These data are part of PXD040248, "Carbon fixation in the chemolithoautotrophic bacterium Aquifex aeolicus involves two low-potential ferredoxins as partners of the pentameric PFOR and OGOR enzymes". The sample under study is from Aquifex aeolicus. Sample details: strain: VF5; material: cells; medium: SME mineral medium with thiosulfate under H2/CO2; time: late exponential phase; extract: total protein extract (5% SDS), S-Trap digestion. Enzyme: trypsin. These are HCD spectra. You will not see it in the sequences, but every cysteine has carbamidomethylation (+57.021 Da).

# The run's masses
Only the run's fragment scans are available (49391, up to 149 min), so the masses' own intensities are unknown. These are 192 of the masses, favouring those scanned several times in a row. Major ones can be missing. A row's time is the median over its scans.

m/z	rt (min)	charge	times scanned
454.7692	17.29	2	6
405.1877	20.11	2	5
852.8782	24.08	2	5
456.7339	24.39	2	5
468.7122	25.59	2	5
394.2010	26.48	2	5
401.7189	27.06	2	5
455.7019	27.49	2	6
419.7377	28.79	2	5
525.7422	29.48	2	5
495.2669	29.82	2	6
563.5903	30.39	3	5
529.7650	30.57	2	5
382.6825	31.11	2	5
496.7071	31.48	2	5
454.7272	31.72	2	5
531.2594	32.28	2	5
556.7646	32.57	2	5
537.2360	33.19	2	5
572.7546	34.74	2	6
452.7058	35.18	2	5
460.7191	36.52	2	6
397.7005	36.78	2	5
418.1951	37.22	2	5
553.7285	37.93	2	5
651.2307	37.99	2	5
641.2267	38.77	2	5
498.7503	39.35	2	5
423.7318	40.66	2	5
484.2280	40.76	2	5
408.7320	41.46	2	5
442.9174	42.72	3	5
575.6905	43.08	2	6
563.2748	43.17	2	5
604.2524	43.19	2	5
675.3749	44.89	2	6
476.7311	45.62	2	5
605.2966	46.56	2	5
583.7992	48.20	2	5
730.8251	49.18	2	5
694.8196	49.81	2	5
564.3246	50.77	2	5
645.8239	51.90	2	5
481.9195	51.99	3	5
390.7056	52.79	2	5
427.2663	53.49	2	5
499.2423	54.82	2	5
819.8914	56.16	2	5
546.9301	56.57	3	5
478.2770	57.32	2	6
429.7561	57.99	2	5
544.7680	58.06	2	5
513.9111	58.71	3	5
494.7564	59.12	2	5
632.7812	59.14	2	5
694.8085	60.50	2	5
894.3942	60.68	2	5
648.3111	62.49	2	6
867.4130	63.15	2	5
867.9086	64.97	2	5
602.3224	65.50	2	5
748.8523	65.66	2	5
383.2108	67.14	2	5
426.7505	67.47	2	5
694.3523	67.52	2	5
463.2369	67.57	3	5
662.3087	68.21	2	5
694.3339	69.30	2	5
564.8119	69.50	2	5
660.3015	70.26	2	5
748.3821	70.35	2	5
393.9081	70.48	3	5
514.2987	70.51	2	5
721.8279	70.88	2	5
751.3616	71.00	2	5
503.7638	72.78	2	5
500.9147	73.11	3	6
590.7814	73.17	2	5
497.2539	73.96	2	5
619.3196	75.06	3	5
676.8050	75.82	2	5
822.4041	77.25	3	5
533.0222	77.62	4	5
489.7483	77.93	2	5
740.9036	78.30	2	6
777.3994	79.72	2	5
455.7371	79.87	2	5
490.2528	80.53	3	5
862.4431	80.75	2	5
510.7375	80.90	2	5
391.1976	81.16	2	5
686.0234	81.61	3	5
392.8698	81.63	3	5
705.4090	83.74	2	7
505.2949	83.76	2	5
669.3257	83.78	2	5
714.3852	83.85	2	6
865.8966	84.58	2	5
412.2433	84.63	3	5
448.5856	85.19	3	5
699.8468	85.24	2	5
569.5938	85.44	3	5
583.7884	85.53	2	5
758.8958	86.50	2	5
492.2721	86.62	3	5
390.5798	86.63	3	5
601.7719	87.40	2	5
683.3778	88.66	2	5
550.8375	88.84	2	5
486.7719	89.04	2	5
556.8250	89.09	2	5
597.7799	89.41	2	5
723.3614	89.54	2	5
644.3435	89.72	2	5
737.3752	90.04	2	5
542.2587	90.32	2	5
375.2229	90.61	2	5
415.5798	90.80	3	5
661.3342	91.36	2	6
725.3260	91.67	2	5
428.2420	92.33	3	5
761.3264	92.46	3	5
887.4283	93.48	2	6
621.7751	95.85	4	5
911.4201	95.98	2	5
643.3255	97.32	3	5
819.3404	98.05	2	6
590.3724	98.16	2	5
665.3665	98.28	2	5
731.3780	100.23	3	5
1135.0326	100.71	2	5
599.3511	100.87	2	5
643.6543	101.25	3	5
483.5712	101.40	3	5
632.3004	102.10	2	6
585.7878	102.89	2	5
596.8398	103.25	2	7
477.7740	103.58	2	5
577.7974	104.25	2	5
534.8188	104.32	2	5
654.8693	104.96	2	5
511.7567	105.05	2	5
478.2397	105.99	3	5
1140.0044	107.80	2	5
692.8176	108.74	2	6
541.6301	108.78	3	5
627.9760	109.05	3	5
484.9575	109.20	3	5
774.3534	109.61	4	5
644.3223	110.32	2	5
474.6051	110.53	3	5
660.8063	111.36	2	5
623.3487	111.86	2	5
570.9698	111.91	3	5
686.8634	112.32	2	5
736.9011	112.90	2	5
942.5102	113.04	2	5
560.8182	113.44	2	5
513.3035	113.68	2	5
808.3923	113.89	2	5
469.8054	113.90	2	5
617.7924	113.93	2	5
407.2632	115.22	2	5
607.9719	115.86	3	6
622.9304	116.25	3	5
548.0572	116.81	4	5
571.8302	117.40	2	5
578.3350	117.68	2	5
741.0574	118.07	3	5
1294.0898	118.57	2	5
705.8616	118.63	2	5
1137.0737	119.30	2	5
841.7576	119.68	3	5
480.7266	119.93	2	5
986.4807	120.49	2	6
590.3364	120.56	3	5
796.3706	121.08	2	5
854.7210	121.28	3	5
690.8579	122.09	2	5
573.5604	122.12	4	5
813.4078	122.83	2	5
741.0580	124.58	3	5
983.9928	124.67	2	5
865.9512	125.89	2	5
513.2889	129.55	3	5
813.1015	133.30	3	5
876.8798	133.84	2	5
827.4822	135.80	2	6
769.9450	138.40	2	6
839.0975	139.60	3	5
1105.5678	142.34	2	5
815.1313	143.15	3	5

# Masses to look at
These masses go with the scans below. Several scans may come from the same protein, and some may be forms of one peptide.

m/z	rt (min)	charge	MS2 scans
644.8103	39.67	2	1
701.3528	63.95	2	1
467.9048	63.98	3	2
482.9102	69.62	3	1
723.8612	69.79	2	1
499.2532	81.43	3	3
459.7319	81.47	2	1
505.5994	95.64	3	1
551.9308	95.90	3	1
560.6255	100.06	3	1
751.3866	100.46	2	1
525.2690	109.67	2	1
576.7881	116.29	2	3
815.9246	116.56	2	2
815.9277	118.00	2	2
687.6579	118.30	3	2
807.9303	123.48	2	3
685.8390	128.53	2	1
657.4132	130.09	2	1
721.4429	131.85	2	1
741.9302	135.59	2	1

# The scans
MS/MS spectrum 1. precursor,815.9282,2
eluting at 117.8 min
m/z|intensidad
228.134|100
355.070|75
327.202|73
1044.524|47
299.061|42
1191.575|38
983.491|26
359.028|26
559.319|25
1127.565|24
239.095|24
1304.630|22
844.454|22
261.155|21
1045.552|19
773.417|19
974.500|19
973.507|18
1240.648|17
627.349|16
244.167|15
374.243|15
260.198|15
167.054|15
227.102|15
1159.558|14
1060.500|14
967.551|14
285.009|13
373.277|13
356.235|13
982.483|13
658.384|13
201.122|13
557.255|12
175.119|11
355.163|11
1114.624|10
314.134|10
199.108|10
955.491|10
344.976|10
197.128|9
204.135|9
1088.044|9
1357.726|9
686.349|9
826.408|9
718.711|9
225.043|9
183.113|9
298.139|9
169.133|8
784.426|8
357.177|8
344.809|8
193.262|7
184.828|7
Proposed sequence: LNVIM[+15.9949]AEADVGQIGGK
How sure: near certain
Protein: Proline--tRNA ligase (proS, O66690)
Labelled peaks:
b2: 228.13
b3: 327.20
y11: 1044.52
y12: 1191.58
y6: 559.32
y12-CH4SO: 1127.57
y13: 1304.63
y9: 844.45
y3: 261.16
y8: 773.42
y10: 973.51
y13-CH4SO: 1240.65
y4: 374.24
y7: 658.38
y10-H2O: 955.49
y2: 204.14

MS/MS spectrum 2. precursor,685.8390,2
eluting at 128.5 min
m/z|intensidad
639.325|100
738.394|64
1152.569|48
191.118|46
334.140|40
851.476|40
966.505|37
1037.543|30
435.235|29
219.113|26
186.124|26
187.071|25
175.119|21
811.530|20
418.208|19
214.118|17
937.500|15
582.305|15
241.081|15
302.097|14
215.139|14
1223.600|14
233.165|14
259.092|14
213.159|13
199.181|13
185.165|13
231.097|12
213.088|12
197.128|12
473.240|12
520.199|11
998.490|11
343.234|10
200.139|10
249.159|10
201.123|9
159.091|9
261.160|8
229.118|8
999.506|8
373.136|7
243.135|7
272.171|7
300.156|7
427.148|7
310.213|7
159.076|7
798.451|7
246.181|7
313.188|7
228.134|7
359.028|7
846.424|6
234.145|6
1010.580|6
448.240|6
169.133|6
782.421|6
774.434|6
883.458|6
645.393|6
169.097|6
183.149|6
Proposed sequence: FADADLVGFPYR
How sure: near certain
Protein: Proline--tRNA ligase (proS, O66690)
Labelled peaks:
y5: 639.33
y6: 738.39
y10: 1152.57
a2: 191.12
b3: 334.14
y7: 851.48
y8: 966.51
y9: 1037.54
y3: 435.24
b2: 219.11
internal-AD: 187.07
y1: 175.12
y3-NH3: 418.21
y4: 582.31
internal-DAD: 302.10
y11: 1223.60
internal-LV: 213.16
internal-LV-CO: 185.17
b5: 520.20
internal-DL-CO: 201.12
internal-DL: 229.12
internal-ADAD: 373.14
internal-ADL: 300.16
internal-AD-CO: 159.08

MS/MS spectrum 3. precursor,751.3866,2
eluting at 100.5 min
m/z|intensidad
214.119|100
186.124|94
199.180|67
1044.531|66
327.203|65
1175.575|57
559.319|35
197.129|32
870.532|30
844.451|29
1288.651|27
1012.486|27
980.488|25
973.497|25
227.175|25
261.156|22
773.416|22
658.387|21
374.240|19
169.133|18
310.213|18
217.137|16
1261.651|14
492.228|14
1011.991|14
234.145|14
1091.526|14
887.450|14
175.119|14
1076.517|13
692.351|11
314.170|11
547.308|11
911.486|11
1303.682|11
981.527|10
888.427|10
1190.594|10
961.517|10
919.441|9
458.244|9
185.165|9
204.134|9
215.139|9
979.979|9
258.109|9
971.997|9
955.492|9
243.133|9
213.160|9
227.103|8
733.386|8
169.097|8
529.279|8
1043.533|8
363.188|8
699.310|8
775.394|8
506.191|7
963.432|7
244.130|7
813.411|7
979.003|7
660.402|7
Against scan 1, the neutral mass is about 129.08 Da lighter. Recurring here: scan 1's y3, y4, y6, y7, y8, y9, y10 and y11.
Proposed sequence: NVIMAEADVGQIGGK
How sure: near certain
Protein: Proline--tRNA ligase (proS, O66690)
Labelled peaks:
b2: 214.12
a2: 186.12
y11: 1044.53
b3: 327.20
y12: 1175.58
y6: 559.32
y9: 844.45
y13: 1288.65
y10: 973.50
y3: 261.16
y8: 773.42
y7: 658.39
y4: 374.24
b4: 458.24
internal-VI-CO: 185.17
y2: 204.13
y10-H2O: 955.49
internal-VI: 213.16
b5: 529.28
y3-NH3: 244.13

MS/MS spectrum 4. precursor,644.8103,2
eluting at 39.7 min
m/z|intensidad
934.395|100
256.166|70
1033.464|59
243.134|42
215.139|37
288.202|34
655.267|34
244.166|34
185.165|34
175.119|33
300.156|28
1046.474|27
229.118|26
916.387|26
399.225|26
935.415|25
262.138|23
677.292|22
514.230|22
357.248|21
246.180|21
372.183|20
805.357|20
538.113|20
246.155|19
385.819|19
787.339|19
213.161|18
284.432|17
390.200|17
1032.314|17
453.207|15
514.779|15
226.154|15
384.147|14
Proposed sequence: AALVEQYHDDK
How sure: near certain
Protein: Proline--tRNA ligase (proS, O66690)
Labelled peaks:
y7: 934.40
b3: 256.17
y8: 1033.46
y7-H2O: 916.39
y2: 262.14
y5: 677.29
y4: 514.23
y6: 805.36
y6-H2O: 787.34

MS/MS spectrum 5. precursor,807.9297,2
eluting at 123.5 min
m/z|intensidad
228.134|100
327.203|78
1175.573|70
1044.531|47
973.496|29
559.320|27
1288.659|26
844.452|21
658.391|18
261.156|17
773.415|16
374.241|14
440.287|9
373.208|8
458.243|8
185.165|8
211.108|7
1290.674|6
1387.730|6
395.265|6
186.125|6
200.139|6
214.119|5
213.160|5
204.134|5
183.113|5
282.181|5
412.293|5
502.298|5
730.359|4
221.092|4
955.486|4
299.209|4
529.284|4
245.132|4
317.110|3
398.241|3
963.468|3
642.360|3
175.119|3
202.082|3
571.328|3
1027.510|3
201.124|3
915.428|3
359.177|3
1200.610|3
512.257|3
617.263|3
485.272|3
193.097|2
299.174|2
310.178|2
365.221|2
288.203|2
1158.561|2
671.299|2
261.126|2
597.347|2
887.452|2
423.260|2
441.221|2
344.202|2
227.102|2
Against scan 1, the neutral mass is about 16.00 Da lighter. The peaks in common include scan 1's y3, y4, y6, y7, y8, y9, y10 and y11. Moved by the same mass: scan 1's y12 to 1175.57, y13 to 1288.66.
Proposed sequence: LNVIMAEADVGQIGGK
How sure: near certain
Protein: Proline--tRNA ligase (proS, O66690)
Labelled peaks:
b2: 228.13
b3: 327.20
y12: 1175.57
y11: 1044.53
y10: 973.50
y6: 559.32
y13: 1288.66
y9: 844.45
y7: 658.39
y3: 261.16
y8: 773.42
y4: 374.24
b4: 440.29
internal-NVIM: 458.24
internal-VI-CO: 185.17
b2-NH3: 211.11
y14: 1387.73
y2-H2O: 186.13
a2: 200.14
internal-NV: 214.12
internal-VI: 213.16
y2: 204.13
a4: 412.29
y5: 502.30
y10-H2O: 955.49
a3: 299.21
internal-IM: 245.13
internal-VGQI: 398.24
b6: 642.36
b5: 571.33
y11-NH3: 1027.51
y5-NH3: 485.27
b3-NH3: 310.18
b4-NH3: 423.26
internal-VIM: 344.20

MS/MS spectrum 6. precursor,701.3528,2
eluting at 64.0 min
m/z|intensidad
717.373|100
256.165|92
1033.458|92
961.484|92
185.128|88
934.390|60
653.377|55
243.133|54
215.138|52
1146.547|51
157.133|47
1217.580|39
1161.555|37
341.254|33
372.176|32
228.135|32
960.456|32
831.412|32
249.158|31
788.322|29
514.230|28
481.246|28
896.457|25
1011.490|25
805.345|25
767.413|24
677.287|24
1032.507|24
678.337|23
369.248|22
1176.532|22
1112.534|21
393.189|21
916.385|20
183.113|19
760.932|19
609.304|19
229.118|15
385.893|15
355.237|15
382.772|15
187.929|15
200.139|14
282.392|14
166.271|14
Compared with scan 4, the neutral mass is about 113.09 Da heavier. Shared peaks include scan 4's y4, y5, y6, y7 and y8. Shifted by that mass: that scan's b3 to 369.25 (b4 here).
Proposed sequence: LAALVEQYHDDK
How sure: near certain
Protein: Proline--tRNA ligase (proS, O66690)
Labelled peaks:
b3: 256.17
y8: 1033.46
b2: 185.13
y7: 934.39
y9: 1146.55
a2: 157.13
y10: 1217.58
a4: 341.25
y6-NH3: 788.32
y4: 514.23
y6: 805.35
y5: 677.29
b4: 369.25
y7-H2O: 916.39
y10++: 609.30
internal-VE: 229.12

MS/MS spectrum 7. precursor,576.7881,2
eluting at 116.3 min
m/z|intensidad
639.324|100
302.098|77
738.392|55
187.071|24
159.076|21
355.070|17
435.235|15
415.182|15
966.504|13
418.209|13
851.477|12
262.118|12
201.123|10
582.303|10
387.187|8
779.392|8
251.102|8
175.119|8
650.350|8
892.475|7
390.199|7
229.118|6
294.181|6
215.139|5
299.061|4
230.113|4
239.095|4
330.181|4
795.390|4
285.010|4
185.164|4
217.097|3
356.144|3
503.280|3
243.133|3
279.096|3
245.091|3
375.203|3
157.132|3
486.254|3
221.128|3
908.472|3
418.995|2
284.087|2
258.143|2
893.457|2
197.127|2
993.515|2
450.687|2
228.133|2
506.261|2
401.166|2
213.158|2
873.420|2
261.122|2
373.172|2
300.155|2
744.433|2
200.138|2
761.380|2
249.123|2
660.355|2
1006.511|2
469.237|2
Compared with scan 2, this peptide measures about 218.10 Da lighter. The peaks in common include that scan's y1, y3, y4, y5, y6, y7 and y8. Moved by the same mass: scan 2's b5 to 302.10 (b3 here).
Proposed sequence: DADLVGFPYR
How sure: near certain
Protein: Proline--tRNA ligase (proS, O66690)
Labelled peaks:
y5: 639.32
b3: 302.10
y6: 738.39
b2: 187.07
a2: 159.08
y3: 435.24
b4: 415.18
y8: 966.50
y3-NH3: 418.21
y7: 851.48
internal-DL-CO: 201.12
y4: 582.30
a4: 387.19
y1: 175.12
internal-DL: 229.12
internal-LV-CO: 185.16
b3-H2O: 284.09
internal-LV: 213.16
internal-PY: 261.12
internal-ADL: 300.16

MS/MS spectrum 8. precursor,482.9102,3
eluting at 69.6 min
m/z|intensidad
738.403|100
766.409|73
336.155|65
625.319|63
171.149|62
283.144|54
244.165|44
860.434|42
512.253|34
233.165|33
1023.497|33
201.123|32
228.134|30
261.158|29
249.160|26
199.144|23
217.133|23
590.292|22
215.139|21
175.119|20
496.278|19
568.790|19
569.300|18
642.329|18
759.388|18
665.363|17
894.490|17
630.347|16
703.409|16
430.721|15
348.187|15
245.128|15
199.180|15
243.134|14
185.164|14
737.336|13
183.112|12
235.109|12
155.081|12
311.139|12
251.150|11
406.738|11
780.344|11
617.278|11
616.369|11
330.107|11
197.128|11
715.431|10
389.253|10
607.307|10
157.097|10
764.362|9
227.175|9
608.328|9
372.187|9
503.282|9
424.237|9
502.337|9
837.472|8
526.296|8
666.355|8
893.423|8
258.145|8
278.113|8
Proposed sequence: YFLYTEKEEPK
How sure: near certain
Protein: Proline--tRNA ligase (proS, O66690)
Labelled peaks:
a2: 283.14
y2: 244.17
y7: 860.43
y8++: 512.25
y8: 1023.50
y9++: 568.79
y10++: 642.33
y6: 759.39
y5: 630.35
y7++: 430.72
b2: 311.14
Likely also present: AGVIETTFK [z=2] - b3 228.13, y4 496.28, y5 625.32, y6 738.40, y7 837.47, y8 894.49

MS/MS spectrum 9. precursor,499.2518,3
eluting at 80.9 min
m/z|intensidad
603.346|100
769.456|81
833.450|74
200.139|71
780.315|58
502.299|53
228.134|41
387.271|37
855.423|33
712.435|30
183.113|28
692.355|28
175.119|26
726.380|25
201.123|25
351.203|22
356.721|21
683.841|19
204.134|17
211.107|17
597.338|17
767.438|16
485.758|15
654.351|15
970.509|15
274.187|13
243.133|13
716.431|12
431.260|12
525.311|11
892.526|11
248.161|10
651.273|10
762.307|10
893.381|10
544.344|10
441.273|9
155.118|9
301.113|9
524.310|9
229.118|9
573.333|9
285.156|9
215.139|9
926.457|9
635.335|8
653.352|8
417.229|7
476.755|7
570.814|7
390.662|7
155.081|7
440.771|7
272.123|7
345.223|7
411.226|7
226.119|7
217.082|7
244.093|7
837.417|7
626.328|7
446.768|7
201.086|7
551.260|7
Proposed sequence: GPTHEEEITDLVR
How sure: near certain
Protein: Proline--tRNA ligase (proS, O66690)
Labelled peaks:
y5: 603.35
b7: 780.32
y4: 502.30
a3: 228.13
y3: 387.27
y1: 175.12
y2: 274.19
y6: 716.43
b6: 651.27
b7-H2O: 762.31
b7++: 390.66
b2: 155.08

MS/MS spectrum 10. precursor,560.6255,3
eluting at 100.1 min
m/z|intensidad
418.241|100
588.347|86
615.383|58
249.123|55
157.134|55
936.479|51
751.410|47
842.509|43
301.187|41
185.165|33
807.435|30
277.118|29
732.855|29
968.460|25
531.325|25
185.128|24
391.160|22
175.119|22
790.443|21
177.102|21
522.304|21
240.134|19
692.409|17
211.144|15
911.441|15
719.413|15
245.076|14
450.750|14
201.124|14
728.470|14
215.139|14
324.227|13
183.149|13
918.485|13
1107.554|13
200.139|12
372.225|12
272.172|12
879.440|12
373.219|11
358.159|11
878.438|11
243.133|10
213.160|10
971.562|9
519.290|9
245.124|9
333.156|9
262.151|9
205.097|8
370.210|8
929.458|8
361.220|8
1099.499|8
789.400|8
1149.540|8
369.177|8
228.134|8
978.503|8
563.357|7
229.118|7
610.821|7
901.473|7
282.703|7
Proposed sequence: EKPIIMGCYGIGVSR
How sure: near certain
Protein: Proline--tRNA ligase (proS, O66690)
Labelled peaks:
y4: 418.24
y6: 588.35
y7: 751.41
y9: 968.46
y5: 531.33
y1: 175.12
b2-H2O: 240.13
y8: 911.44
internal-PII: 324.23
y2-NH3: 245.12
y2: 262.15
b8: 929.46
y3: 361.22
y10: 1099.50
b10: 1149.54
internal-GIG: 228.13
b5-H2O: 563.36

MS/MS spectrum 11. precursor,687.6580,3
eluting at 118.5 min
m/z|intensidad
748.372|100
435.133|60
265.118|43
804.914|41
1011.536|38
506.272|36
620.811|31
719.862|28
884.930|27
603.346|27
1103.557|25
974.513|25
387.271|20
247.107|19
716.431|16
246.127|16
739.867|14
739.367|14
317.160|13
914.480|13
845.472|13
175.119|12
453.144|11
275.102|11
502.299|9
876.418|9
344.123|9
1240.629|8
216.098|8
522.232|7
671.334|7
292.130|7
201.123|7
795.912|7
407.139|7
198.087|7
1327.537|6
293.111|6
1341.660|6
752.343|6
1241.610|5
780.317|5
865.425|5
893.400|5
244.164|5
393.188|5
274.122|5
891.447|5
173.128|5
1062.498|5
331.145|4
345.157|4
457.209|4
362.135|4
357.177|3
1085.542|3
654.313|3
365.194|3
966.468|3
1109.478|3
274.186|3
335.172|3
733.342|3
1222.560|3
Relative to scan 9, the neutral mass is about 565.22 Da heavier. The peaks in common include scan 9's y1, y2, y3, y4, y5 and y6.
Proposed sequence: EYCLGPTHEEEITDLVR
How sure: near certain
Protein: Proline--tRNA ligase (proS, O66690)
Labelled peaks:
y13++: 748.37
b3-H2O: 435.13
a2: 265.12
y14++: 804.91
y10++: 620.81
y12++: 719.86
y15++: 884.93
y5: 603.35
y9: 1103.56
y8: 974.51
y3: 387.27
y6: 716.43
internal-CL-CO: 246.13
y13-H2O++ iso1: 739.87
y13-H2O++: 739.37
y7: 845.47
y1: 175.12
b3: 453.14
b2-H2O: 275.10
y4: 502.30
y15-NH3++: 876.42
y11++: 671.33
y14-H2O++: 795.91
b2: 293.11
y11: 1341.66
internal-GPTH: 393.19
internal-CL: 274.12
internal-CLG: 331.15
y9-H2O: 1085.54
y16++: 966.47
y2: 274.19

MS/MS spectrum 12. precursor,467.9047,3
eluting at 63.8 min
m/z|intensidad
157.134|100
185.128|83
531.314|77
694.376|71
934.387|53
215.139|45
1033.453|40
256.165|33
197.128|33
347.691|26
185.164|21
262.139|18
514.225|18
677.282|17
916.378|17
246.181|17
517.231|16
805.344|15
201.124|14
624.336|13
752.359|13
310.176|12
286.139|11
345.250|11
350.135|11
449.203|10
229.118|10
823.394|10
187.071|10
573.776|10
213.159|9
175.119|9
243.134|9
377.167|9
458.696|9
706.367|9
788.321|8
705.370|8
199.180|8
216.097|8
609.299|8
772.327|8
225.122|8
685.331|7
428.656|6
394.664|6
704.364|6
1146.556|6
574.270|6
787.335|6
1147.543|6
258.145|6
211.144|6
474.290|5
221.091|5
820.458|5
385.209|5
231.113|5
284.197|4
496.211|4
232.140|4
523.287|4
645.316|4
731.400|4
The same neutral mass as scan 6, in a different charge state and at about the same time. Shared peaks include scan 6's b3, y4, y5, y6, y7, y8, y9 and y10++.
Proposed sequence: LAALVEQYHDDK
How sure: near certain
Protein: Proline--tRNA ligase (proS, O66690)
Labelled peaks:
a2: 157.13
b2: 185.13
y7: 934.39
y8: 1033.45
b3: 256.17
internal-LV-CO: 185.16
y2: 262.14
y4: 514.23
y5: 677.28
y7-H2O: 916.38
y8++: 517.23
y6: 805.34
internal-VE-CO: 201.12
internal-VE: 229.12
y9++: 573.78
internal-LV: 213.16
y3: 377.17
y7-H2O++: 458.70
y6-NH3: 788.32
y10++: 609.30
y6-NH3++: 394.66
y9: 1146.56
y6-H2O: 787.34
internal-ALV: 284.20
y4-H2O: 496.21

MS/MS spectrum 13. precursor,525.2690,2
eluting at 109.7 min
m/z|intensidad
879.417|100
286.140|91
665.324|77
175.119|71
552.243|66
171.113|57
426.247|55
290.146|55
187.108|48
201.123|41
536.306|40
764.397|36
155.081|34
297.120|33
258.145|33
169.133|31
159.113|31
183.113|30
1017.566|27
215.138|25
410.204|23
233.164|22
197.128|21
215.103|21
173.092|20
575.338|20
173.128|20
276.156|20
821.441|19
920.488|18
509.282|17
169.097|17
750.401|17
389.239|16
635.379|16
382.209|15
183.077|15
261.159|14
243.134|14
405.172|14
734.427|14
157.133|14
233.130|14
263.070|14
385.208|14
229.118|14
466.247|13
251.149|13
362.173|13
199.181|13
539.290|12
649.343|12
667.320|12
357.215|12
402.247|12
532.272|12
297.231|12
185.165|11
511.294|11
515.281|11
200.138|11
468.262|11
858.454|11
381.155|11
Proposed sequence: GIDVIFDDR
How sure: near certain
Protein: Proline--tRNA ligase (proS, O66690)
Labelled peaks:
y7: 879.42
b3: 286.14
y5: 665.32
y1: 175.12
y4: 552.24
b2: 171.11
y2: 290.15
y6: 764.40
a3: 258.15
y3: 405.17
b4: 385.21
a4: 357.22

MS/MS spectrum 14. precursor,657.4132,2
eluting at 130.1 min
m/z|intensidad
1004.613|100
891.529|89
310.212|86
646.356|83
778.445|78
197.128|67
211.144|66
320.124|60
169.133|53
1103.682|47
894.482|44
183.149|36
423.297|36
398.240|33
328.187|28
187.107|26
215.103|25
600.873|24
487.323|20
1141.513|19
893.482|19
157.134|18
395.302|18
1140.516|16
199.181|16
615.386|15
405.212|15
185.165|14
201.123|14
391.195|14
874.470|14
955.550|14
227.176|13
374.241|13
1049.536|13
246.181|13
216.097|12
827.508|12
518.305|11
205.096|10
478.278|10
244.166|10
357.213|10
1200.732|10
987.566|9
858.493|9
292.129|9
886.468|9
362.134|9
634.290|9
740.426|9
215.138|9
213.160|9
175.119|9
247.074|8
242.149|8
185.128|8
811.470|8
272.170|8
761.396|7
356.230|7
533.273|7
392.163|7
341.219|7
Proposed sequence: LPVILYQIQVK
How sure: near certain
Protein: Proline--tRNA ligase (proS, O66690)
Labelled peaks:
y8: 1004.61
y7: 891.53
b3: 310.21
y6: 778.45
internal-PV: 197.13
b2: 211.14
internal-PV-CO: 169.13
y9: 1103.68
a2: 183.15
b4: 423.30
y10++: 600.87
y4: 487.32
a4: 395.30
internal-IL-CO: 199.18
y5: 615.39
internal-LYQ: 405.21
internal-VI-CO: 185.17
internal-IL: 227.18
y3: 374.24
y2: 246.18
b7: 827.51
y3-NH3: 357.21
y10: 1200.73
internal-YQ: 292.13
internal-VI: 213.16
internal-QI: 242.15
y3-H2O: 356.23
internal-YQIQ: 533.27
internal-IQV: 341.22

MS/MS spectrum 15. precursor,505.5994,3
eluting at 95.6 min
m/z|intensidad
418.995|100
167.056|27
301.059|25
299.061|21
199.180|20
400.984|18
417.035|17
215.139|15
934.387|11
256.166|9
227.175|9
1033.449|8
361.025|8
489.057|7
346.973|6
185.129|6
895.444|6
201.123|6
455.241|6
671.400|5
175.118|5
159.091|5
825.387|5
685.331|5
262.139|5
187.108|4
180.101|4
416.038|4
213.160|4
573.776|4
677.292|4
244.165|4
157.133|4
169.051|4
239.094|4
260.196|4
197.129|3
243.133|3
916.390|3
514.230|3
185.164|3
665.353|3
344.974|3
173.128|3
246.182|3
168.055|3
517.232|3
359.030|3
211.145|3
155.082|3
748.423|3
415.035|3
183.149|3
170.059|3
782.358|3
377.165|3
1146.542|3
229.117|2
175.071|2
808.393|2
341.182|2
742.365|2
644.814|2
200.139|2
Compared with scan 12, the neutral mass is about 113.08 Da heavier. The peaks in common include scan 12's y3, y4, y5, y7, y8, y8++, y9 and y9++.
Proposed sequence: ILAALVEQYHDDK
How sure: near certain
Protein: Proline--tRNA ligase (proS, O66690)
Labelled peaks:
a2: 199.18
y7: 934.39
b2: 227.18
y8: 1033.45
y2: 262.14
y9++: 573.78
y5: 677.29
y7-H2O: 916.39
y4: 514.23
y8++: 517.23
y3: 377.17
y9: 1146.54
y11++: 644.81

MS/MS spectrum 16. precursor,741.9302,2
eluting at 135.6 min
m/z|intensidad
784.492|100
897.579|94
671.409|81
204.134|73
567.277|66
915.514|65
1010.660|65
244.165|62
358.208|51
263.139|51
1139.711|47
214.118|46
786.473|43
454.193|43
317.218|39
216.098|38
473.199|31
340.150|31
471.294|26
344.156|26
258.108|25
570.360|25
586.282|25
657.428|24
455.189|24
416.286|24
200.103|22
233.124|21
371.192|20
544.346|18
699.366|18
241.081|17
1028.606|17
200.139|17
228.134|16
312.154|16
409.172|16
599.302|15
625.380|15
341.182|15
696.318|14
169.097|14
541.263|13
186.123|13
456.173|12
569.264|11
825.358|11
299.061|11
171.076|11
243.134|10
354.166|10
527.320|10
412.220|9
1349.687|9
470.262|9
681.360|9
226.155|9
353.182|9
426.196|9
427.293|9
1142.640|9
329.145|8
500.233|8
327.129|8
Proposed sequence: SGAQELLLTVLNPK
How sure: near certain
Protein: Proline--tRNA ligase (proS, O66690)
Labelled peaks:
y7: 784.49
y8: 897.58
y6: 671.41
y9: 1010.66
y2: 244.17
y3: 358.21
y10: 1139.71
b3: 216.10
b5: 473.20
y4: 471.29
b4: 344.16
internal-QE: 258.11
y5: 570.36
b6: 586.28
b5-H2O: 455.19
internal-AQ: 200.10
internal-QEL: 371.19
b7: 699.37
internal-LN-CO: 200.14
internal-LN: 228.13
y11-H2O++: 625.38
y3-NH3: 341.18
b5-NH3: 456.17
internal-EL: 243.13
b7-H2O: 681.36
y2-H2O: 226.16
internal-QEL-H2O: 353.18
internal-LLTV: 427.29
internal-AQE: 329.15
b4-NH3: 327.13

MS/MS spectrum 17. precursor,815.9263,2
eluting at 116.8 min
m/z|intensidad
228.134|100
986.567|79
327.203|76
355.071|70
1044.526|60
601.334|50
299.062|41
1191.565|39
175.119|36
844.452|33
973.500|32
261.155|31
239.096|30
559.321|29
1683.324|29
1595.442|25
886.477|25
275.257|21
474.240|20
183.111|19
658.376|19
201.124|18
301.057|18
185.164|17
Same precursor as scan 1. Shared peaks include that scan's b2, b3, y3, y6, y9, y10, y11 and y12.
Proposed sequence: LNVIM[+15.9949]AEADVGQIGGK
How sure: near certain
Protein: Proline--tRNA ligase (proS, O66690)
Labelled peaks:
b2: 228.13
b3: 327.20
y11: 1044.53
y12: 1191.57
y9: 844.45
y10: 973.50
y3: 261.16
y6: 559.32
internal-NVIM[+15.9949]: 474.24

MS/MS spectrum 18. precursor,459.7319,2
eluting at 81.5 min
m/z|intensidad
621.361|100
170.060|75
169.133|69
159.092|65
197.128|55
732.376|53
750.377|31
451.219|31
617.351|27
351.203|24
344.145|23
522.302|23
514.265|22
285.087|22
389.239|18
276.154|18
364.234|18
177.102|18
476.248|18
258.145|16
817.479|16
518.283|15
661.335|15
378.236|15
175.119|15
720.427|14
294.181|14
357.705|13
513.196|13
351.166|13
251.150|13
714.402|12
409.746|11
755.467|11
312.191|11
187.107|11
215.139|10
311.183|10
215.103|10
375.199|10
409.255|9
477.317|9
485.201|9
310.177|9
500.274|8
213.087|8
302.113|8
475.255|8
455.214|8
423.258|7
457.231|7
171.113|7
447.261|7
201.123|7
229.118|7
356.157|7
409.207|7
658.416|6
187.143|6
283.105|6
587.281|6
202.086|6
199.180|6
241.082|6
Proposed sequence: WDVEIEK
How sure: near certain
Protein: Proline--tRNA ligase (proS, O66690)
Labelled peaks:
imm. W: 159.09
y6: 732.38
parent-NH3++: 451.22
y5: 617.35
internal-DVE: 344.15
y3: 389.24
y2: 276.15
y2-H2O: 258.15
y4: 518.28
y4-H2O: 500.27
b2: 302.11
internal-DVEI: 457.23

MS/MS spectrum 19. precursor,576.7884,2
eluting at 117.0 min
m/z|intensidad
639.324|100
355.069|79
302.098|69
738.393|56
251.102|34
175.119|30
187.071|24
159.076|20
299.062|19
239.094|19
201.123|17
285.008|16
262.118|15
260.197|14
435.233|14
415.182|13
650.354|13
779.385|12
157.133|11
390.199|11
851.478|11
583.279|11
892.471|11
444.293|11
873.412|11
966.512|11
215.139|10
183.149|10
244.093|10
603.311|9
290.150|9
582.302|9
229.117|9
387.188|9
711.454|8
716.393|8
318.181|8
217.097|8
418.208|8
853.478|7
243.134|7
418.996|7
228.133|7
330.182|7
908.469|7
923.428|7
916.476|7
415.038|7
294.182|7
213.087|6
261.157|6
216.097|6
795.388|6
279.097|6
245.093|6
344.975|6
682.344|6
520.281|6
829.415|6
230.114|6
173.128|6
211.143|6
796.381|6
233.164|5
The same precursor as scan 7. Recurring here: scan 7's b3, b4, y1, y3, y4, y5, y6 and y7.
Proposed sequence: DADLVGFPYR
How sure: near certain
Protein: Proline--tRNA ligase (proS, O66690)
Labelled peaks:
y5: 639.32
b3: 302.10
y6: 738.39
y1: 175.12
b2: 187.07
a2: 159.08
y3: 435.23
b4: 415.18
y7: 851.48
y4: 582.30
a4: 387.19
y3-NH3: 418.21

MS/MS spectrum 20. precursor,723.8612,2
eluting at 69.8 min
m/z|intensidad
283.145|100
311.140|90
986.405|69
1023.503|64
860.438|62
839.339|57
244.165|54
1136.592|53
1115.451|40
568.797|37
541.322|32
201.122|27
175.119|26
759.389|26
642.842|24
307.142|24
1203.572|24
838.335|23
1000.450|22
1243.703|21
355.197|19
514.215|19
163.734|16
Same neutral mass as scan 8, at another charge and at about the same time. Recurring here: that scan's b2, y2, y6, y7, y8 and y9++.
Proposed sequence: YFLYTEKEEPK
How sure: near certain
Protein: Proline--tRNA ligase (proS, O66690)
Labelled peaks:
a2: 283.15
b2: 311.14
y8: 1023.50
y7: 860.44
y2: 244.17
y9: 1136.59
y9++: 568.80
y6: 759.39
y3-H2O: 355.20

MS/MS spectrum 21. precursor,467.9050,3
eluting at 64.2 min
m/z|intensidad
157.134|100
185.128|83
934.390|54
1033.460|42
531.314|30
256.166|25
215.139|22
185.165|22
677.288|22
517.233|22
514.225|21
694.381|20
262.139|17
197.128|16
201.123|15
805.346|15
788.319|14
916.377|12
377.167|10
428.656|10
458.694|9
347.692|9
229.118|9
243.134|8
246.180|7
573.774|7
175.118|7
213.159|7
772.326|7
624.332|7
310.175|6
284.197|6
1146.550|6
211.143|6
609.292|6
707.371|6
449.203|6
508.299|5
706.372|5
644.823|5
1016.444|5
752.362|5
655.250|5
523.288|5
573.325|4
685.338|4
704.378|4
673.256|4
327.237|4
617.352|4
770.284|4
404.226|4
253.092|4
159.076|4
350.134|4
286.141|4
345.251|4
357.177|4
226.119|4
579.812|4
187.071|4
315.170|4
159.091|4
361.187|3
The same precursor as scan 12 and at about the same time. Shared peaks include that scan's y5, y6, y7, y8, y8++, y9, y9++ and y10++.
Proposed sequence: LAALVEQYHDDK
How sure: near certain
Protein: Proline--tRNA ligase (proS, O66690)
Labelled peaks:
a2: 157.13
b2: 185.13
y7: 934.39
y8: 1033.46
b3: 256.17
internal-LV-CO: 185.17
y5: 677.29
y8++: 517.23
y4: 514.23
y2: 262.14
internal-VE-CO: 201.12
y6: 805.35
y6-NH3: 788.32
y7-H2O: 916.38
y3: 377.17
y7-H2O++: 458.69
internal-VE: 229.12
y9++: 573.77
internal-LV: 213.16
internal-ALV: 284.20
y9: 1146.55
y10++: 609.29
internal-HD: 253.09
internal-VEQ: 357.18

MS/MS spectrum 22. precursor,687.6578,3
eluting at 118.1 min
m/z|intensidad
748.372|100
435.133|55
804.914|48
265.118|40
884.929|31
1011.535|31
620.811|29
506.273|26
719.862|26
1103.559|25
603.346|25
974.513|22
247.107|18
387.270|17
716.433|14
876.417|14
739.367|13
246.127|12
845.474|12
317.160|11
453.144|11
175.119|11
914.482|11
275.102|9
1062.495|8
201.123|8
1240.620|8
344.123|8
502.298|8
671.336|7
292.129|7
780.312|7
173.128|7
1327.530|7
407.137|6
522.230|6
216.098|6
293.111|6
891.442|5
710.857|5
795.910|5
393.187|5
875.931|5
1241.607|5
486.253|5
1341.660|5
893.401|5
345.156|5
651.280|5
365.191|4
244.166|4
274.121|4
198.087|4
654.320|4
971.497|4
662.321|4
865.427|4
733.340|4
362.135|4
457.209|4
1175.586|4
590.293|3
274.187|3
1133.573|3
Same precursor as scan 11 and at about the same time. The peaks in common include that scan's y9, y10++, y11, y11++, y12++, y13++, y14++ and y15++.
Proposed sequence: EYCLGPTHEEEITDLVR
How sure: near certain
Protein: Proline--tRNA ligase (proS, O66690)
Labelled peaks:
y13++: 748.37
b3-H2O: 435.13
y14++: 804.91
a2: 265.12
y15++: 884.93
y10++: 620.81
y12++: 719.86
y9: 1103.56
y5: 603.35
y8: 974.51
y3: 387.27
y6: 716.43
y15-NH3++: 876.42
y13-H2O++: 739.37
internal-CL-CO: 246.13
y7: 845.47
b3: 453.14
y1: 175.12
b2-H2O: 275.10
y10: 1240.62
y4: 502.30
y11++: 671.34
b11-H2O: 1327.53
b2: 293.11
y12-H2O++: 710.86
y14-H2O++: 795.91
internal-GPTH: 393.19
y15-H2O++: 875.93
y11: 1341.66
internal-CL: 274.12
y15+++: 590.29
y2: 274.19

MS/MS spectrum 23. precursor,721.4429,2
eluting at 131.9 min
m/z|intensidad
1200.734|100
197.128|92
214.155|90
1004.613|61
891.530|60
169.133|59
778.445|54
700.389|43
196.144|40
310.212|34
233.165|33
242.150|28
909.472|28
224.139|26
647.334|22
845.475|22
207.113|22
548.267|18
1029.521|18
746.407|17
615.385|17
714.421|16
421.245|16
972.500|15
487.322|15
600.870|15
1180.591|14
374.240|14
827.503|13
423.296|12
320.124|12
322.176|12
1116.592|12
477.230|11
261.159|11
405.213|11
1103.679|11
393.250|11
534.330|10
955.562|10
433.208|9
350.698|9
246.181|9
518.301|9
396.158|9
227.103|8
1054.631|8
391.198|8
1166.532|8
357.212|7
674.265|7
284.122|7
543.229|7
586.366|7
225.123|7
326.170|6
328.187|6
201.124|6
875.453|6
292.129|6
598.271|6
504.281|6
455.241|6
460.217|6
Relative to scan 14, this peptide measures about 128.06 Da heavier. Recurring here: scan 14's y4, y5, y6, y7, y8, y9, y10 and y10++. Moved by the same mass: scan 14's b7 to 955.56 (b8 here).
Proposed sequence: QLPVILYQIQVK
How sure: near certain
Protein: Proline--tRNA ligase (proS, O66690)
Labelled peaks:
y10: 1200.73
internal-PV: 197.13
a2: 214.16
y8: 1004.61
y7: 891.53
internal-PV-CO: 169.13
y6: 778.45
internal-LPV: 310.21
b2: 242.15
b2-H2O: 224.14
y5: 615.39
internal-PVILYQ: 714.42
b4-NH3: 421.25
y4: 487.32
y10++: 600.87
y3: 374.24
b7: 827.50
internal-LPVI: 423.30
b3-NH3: 322.18
internal-LYQ: 405.21
y9: 1103.68
b5-NH3: 534.33
b8: 955.56
y2: 246.18
y3-NH3: 357.21
b2-NH3: 225.12
internal-YQ: 292.13

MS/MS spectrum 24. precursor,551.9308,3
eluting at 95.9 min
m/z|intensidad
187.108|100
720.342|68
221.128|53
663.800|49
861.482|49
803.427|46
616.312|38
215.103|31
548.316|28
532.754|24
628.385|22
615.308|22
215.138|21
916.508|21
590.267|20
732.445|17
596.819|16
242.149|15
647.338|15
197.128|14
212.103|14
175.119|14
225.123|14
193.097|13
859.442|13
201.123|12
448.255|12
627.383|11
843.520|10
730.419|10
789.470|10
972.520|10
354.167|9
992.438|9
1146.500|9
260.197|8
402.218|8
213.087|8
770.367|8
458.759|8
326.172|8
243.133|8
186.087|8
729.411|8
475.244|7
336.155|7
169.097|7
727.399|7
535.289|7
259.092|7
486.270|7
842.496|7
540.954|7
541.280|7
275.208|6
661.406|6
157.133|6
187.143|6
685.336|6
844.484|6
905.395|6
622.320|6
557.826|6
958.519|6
Proposed sequence: DVIFDDREESPGFK
How sure: near certain
Protein: Proline--tRNA ligase (proS, O66690)
Labelled peaks:
a2: 187.11
y12++: 720.34
y11++: 663.80
b2: 215.10
y9++: 532.75
y10++: 590.27
y4: 448.26
y8++: 475.24
y5: 535.29

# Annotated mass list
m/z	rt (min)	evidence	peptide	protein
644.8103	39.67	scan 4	AALVEQYHDDK	proS
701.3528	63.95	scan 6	LAALVEQYHDDK	proS
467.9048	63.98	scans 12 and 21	LAALVEQYHDDK	proS
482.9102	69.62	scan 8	YFLYTEKEEPK	proS
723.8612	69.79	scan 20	YFLYTEKEEPK	proS
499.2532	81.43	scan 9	GPTHEEEITDLVR	proS
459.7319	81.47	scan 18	WDVEIEK	proS
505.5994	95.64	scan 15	ILAALVEQYHDDK	proS
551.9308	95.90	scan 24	DVIFDDREESPGFK	proS
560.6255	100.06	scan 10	EKPIIMGCYGIGVSR	proS
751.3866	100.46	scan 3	NVIMAEADVGQIGGK	proS
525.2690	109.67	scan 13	GIDVIFDDR	proS
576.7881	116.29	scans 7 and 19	DADLVGFPYR	proS
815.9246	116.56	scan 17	LNVIM[+15.9949]AEADVGQIGGK	proS
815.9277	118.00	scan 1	LNVIM[+15.9949]AEADVGQIGGK	proS
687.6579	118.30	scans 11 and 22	EYCLGPTHEEEITDLVR	proS
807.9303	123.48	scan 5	LNVIMAEADVGQIGGK	proS
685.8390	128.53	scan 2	FADADLVGFPYR	proS
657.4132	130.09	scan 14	LPVILYQIQVK	proS
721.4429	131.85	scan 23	QLPVILYQIQVK	proS
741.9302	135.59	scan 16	SGAQELLLTVLNPK	proS

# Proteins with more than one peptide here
- Scans 1, 2, 3, 4, 5, 6, 7, 8, 9, 10, 11, 12, 13, 14, 15, 16, 17, 18, 19, 20, 21, 22, 23 and 24: 17 peptides of Proline--tRNA ligase (proS, O66690). These scans cover residues 6-16, 64-77, 103-119, 127-138, 190-205, 433-460, 500-527 and 550-556 of its 570 residues.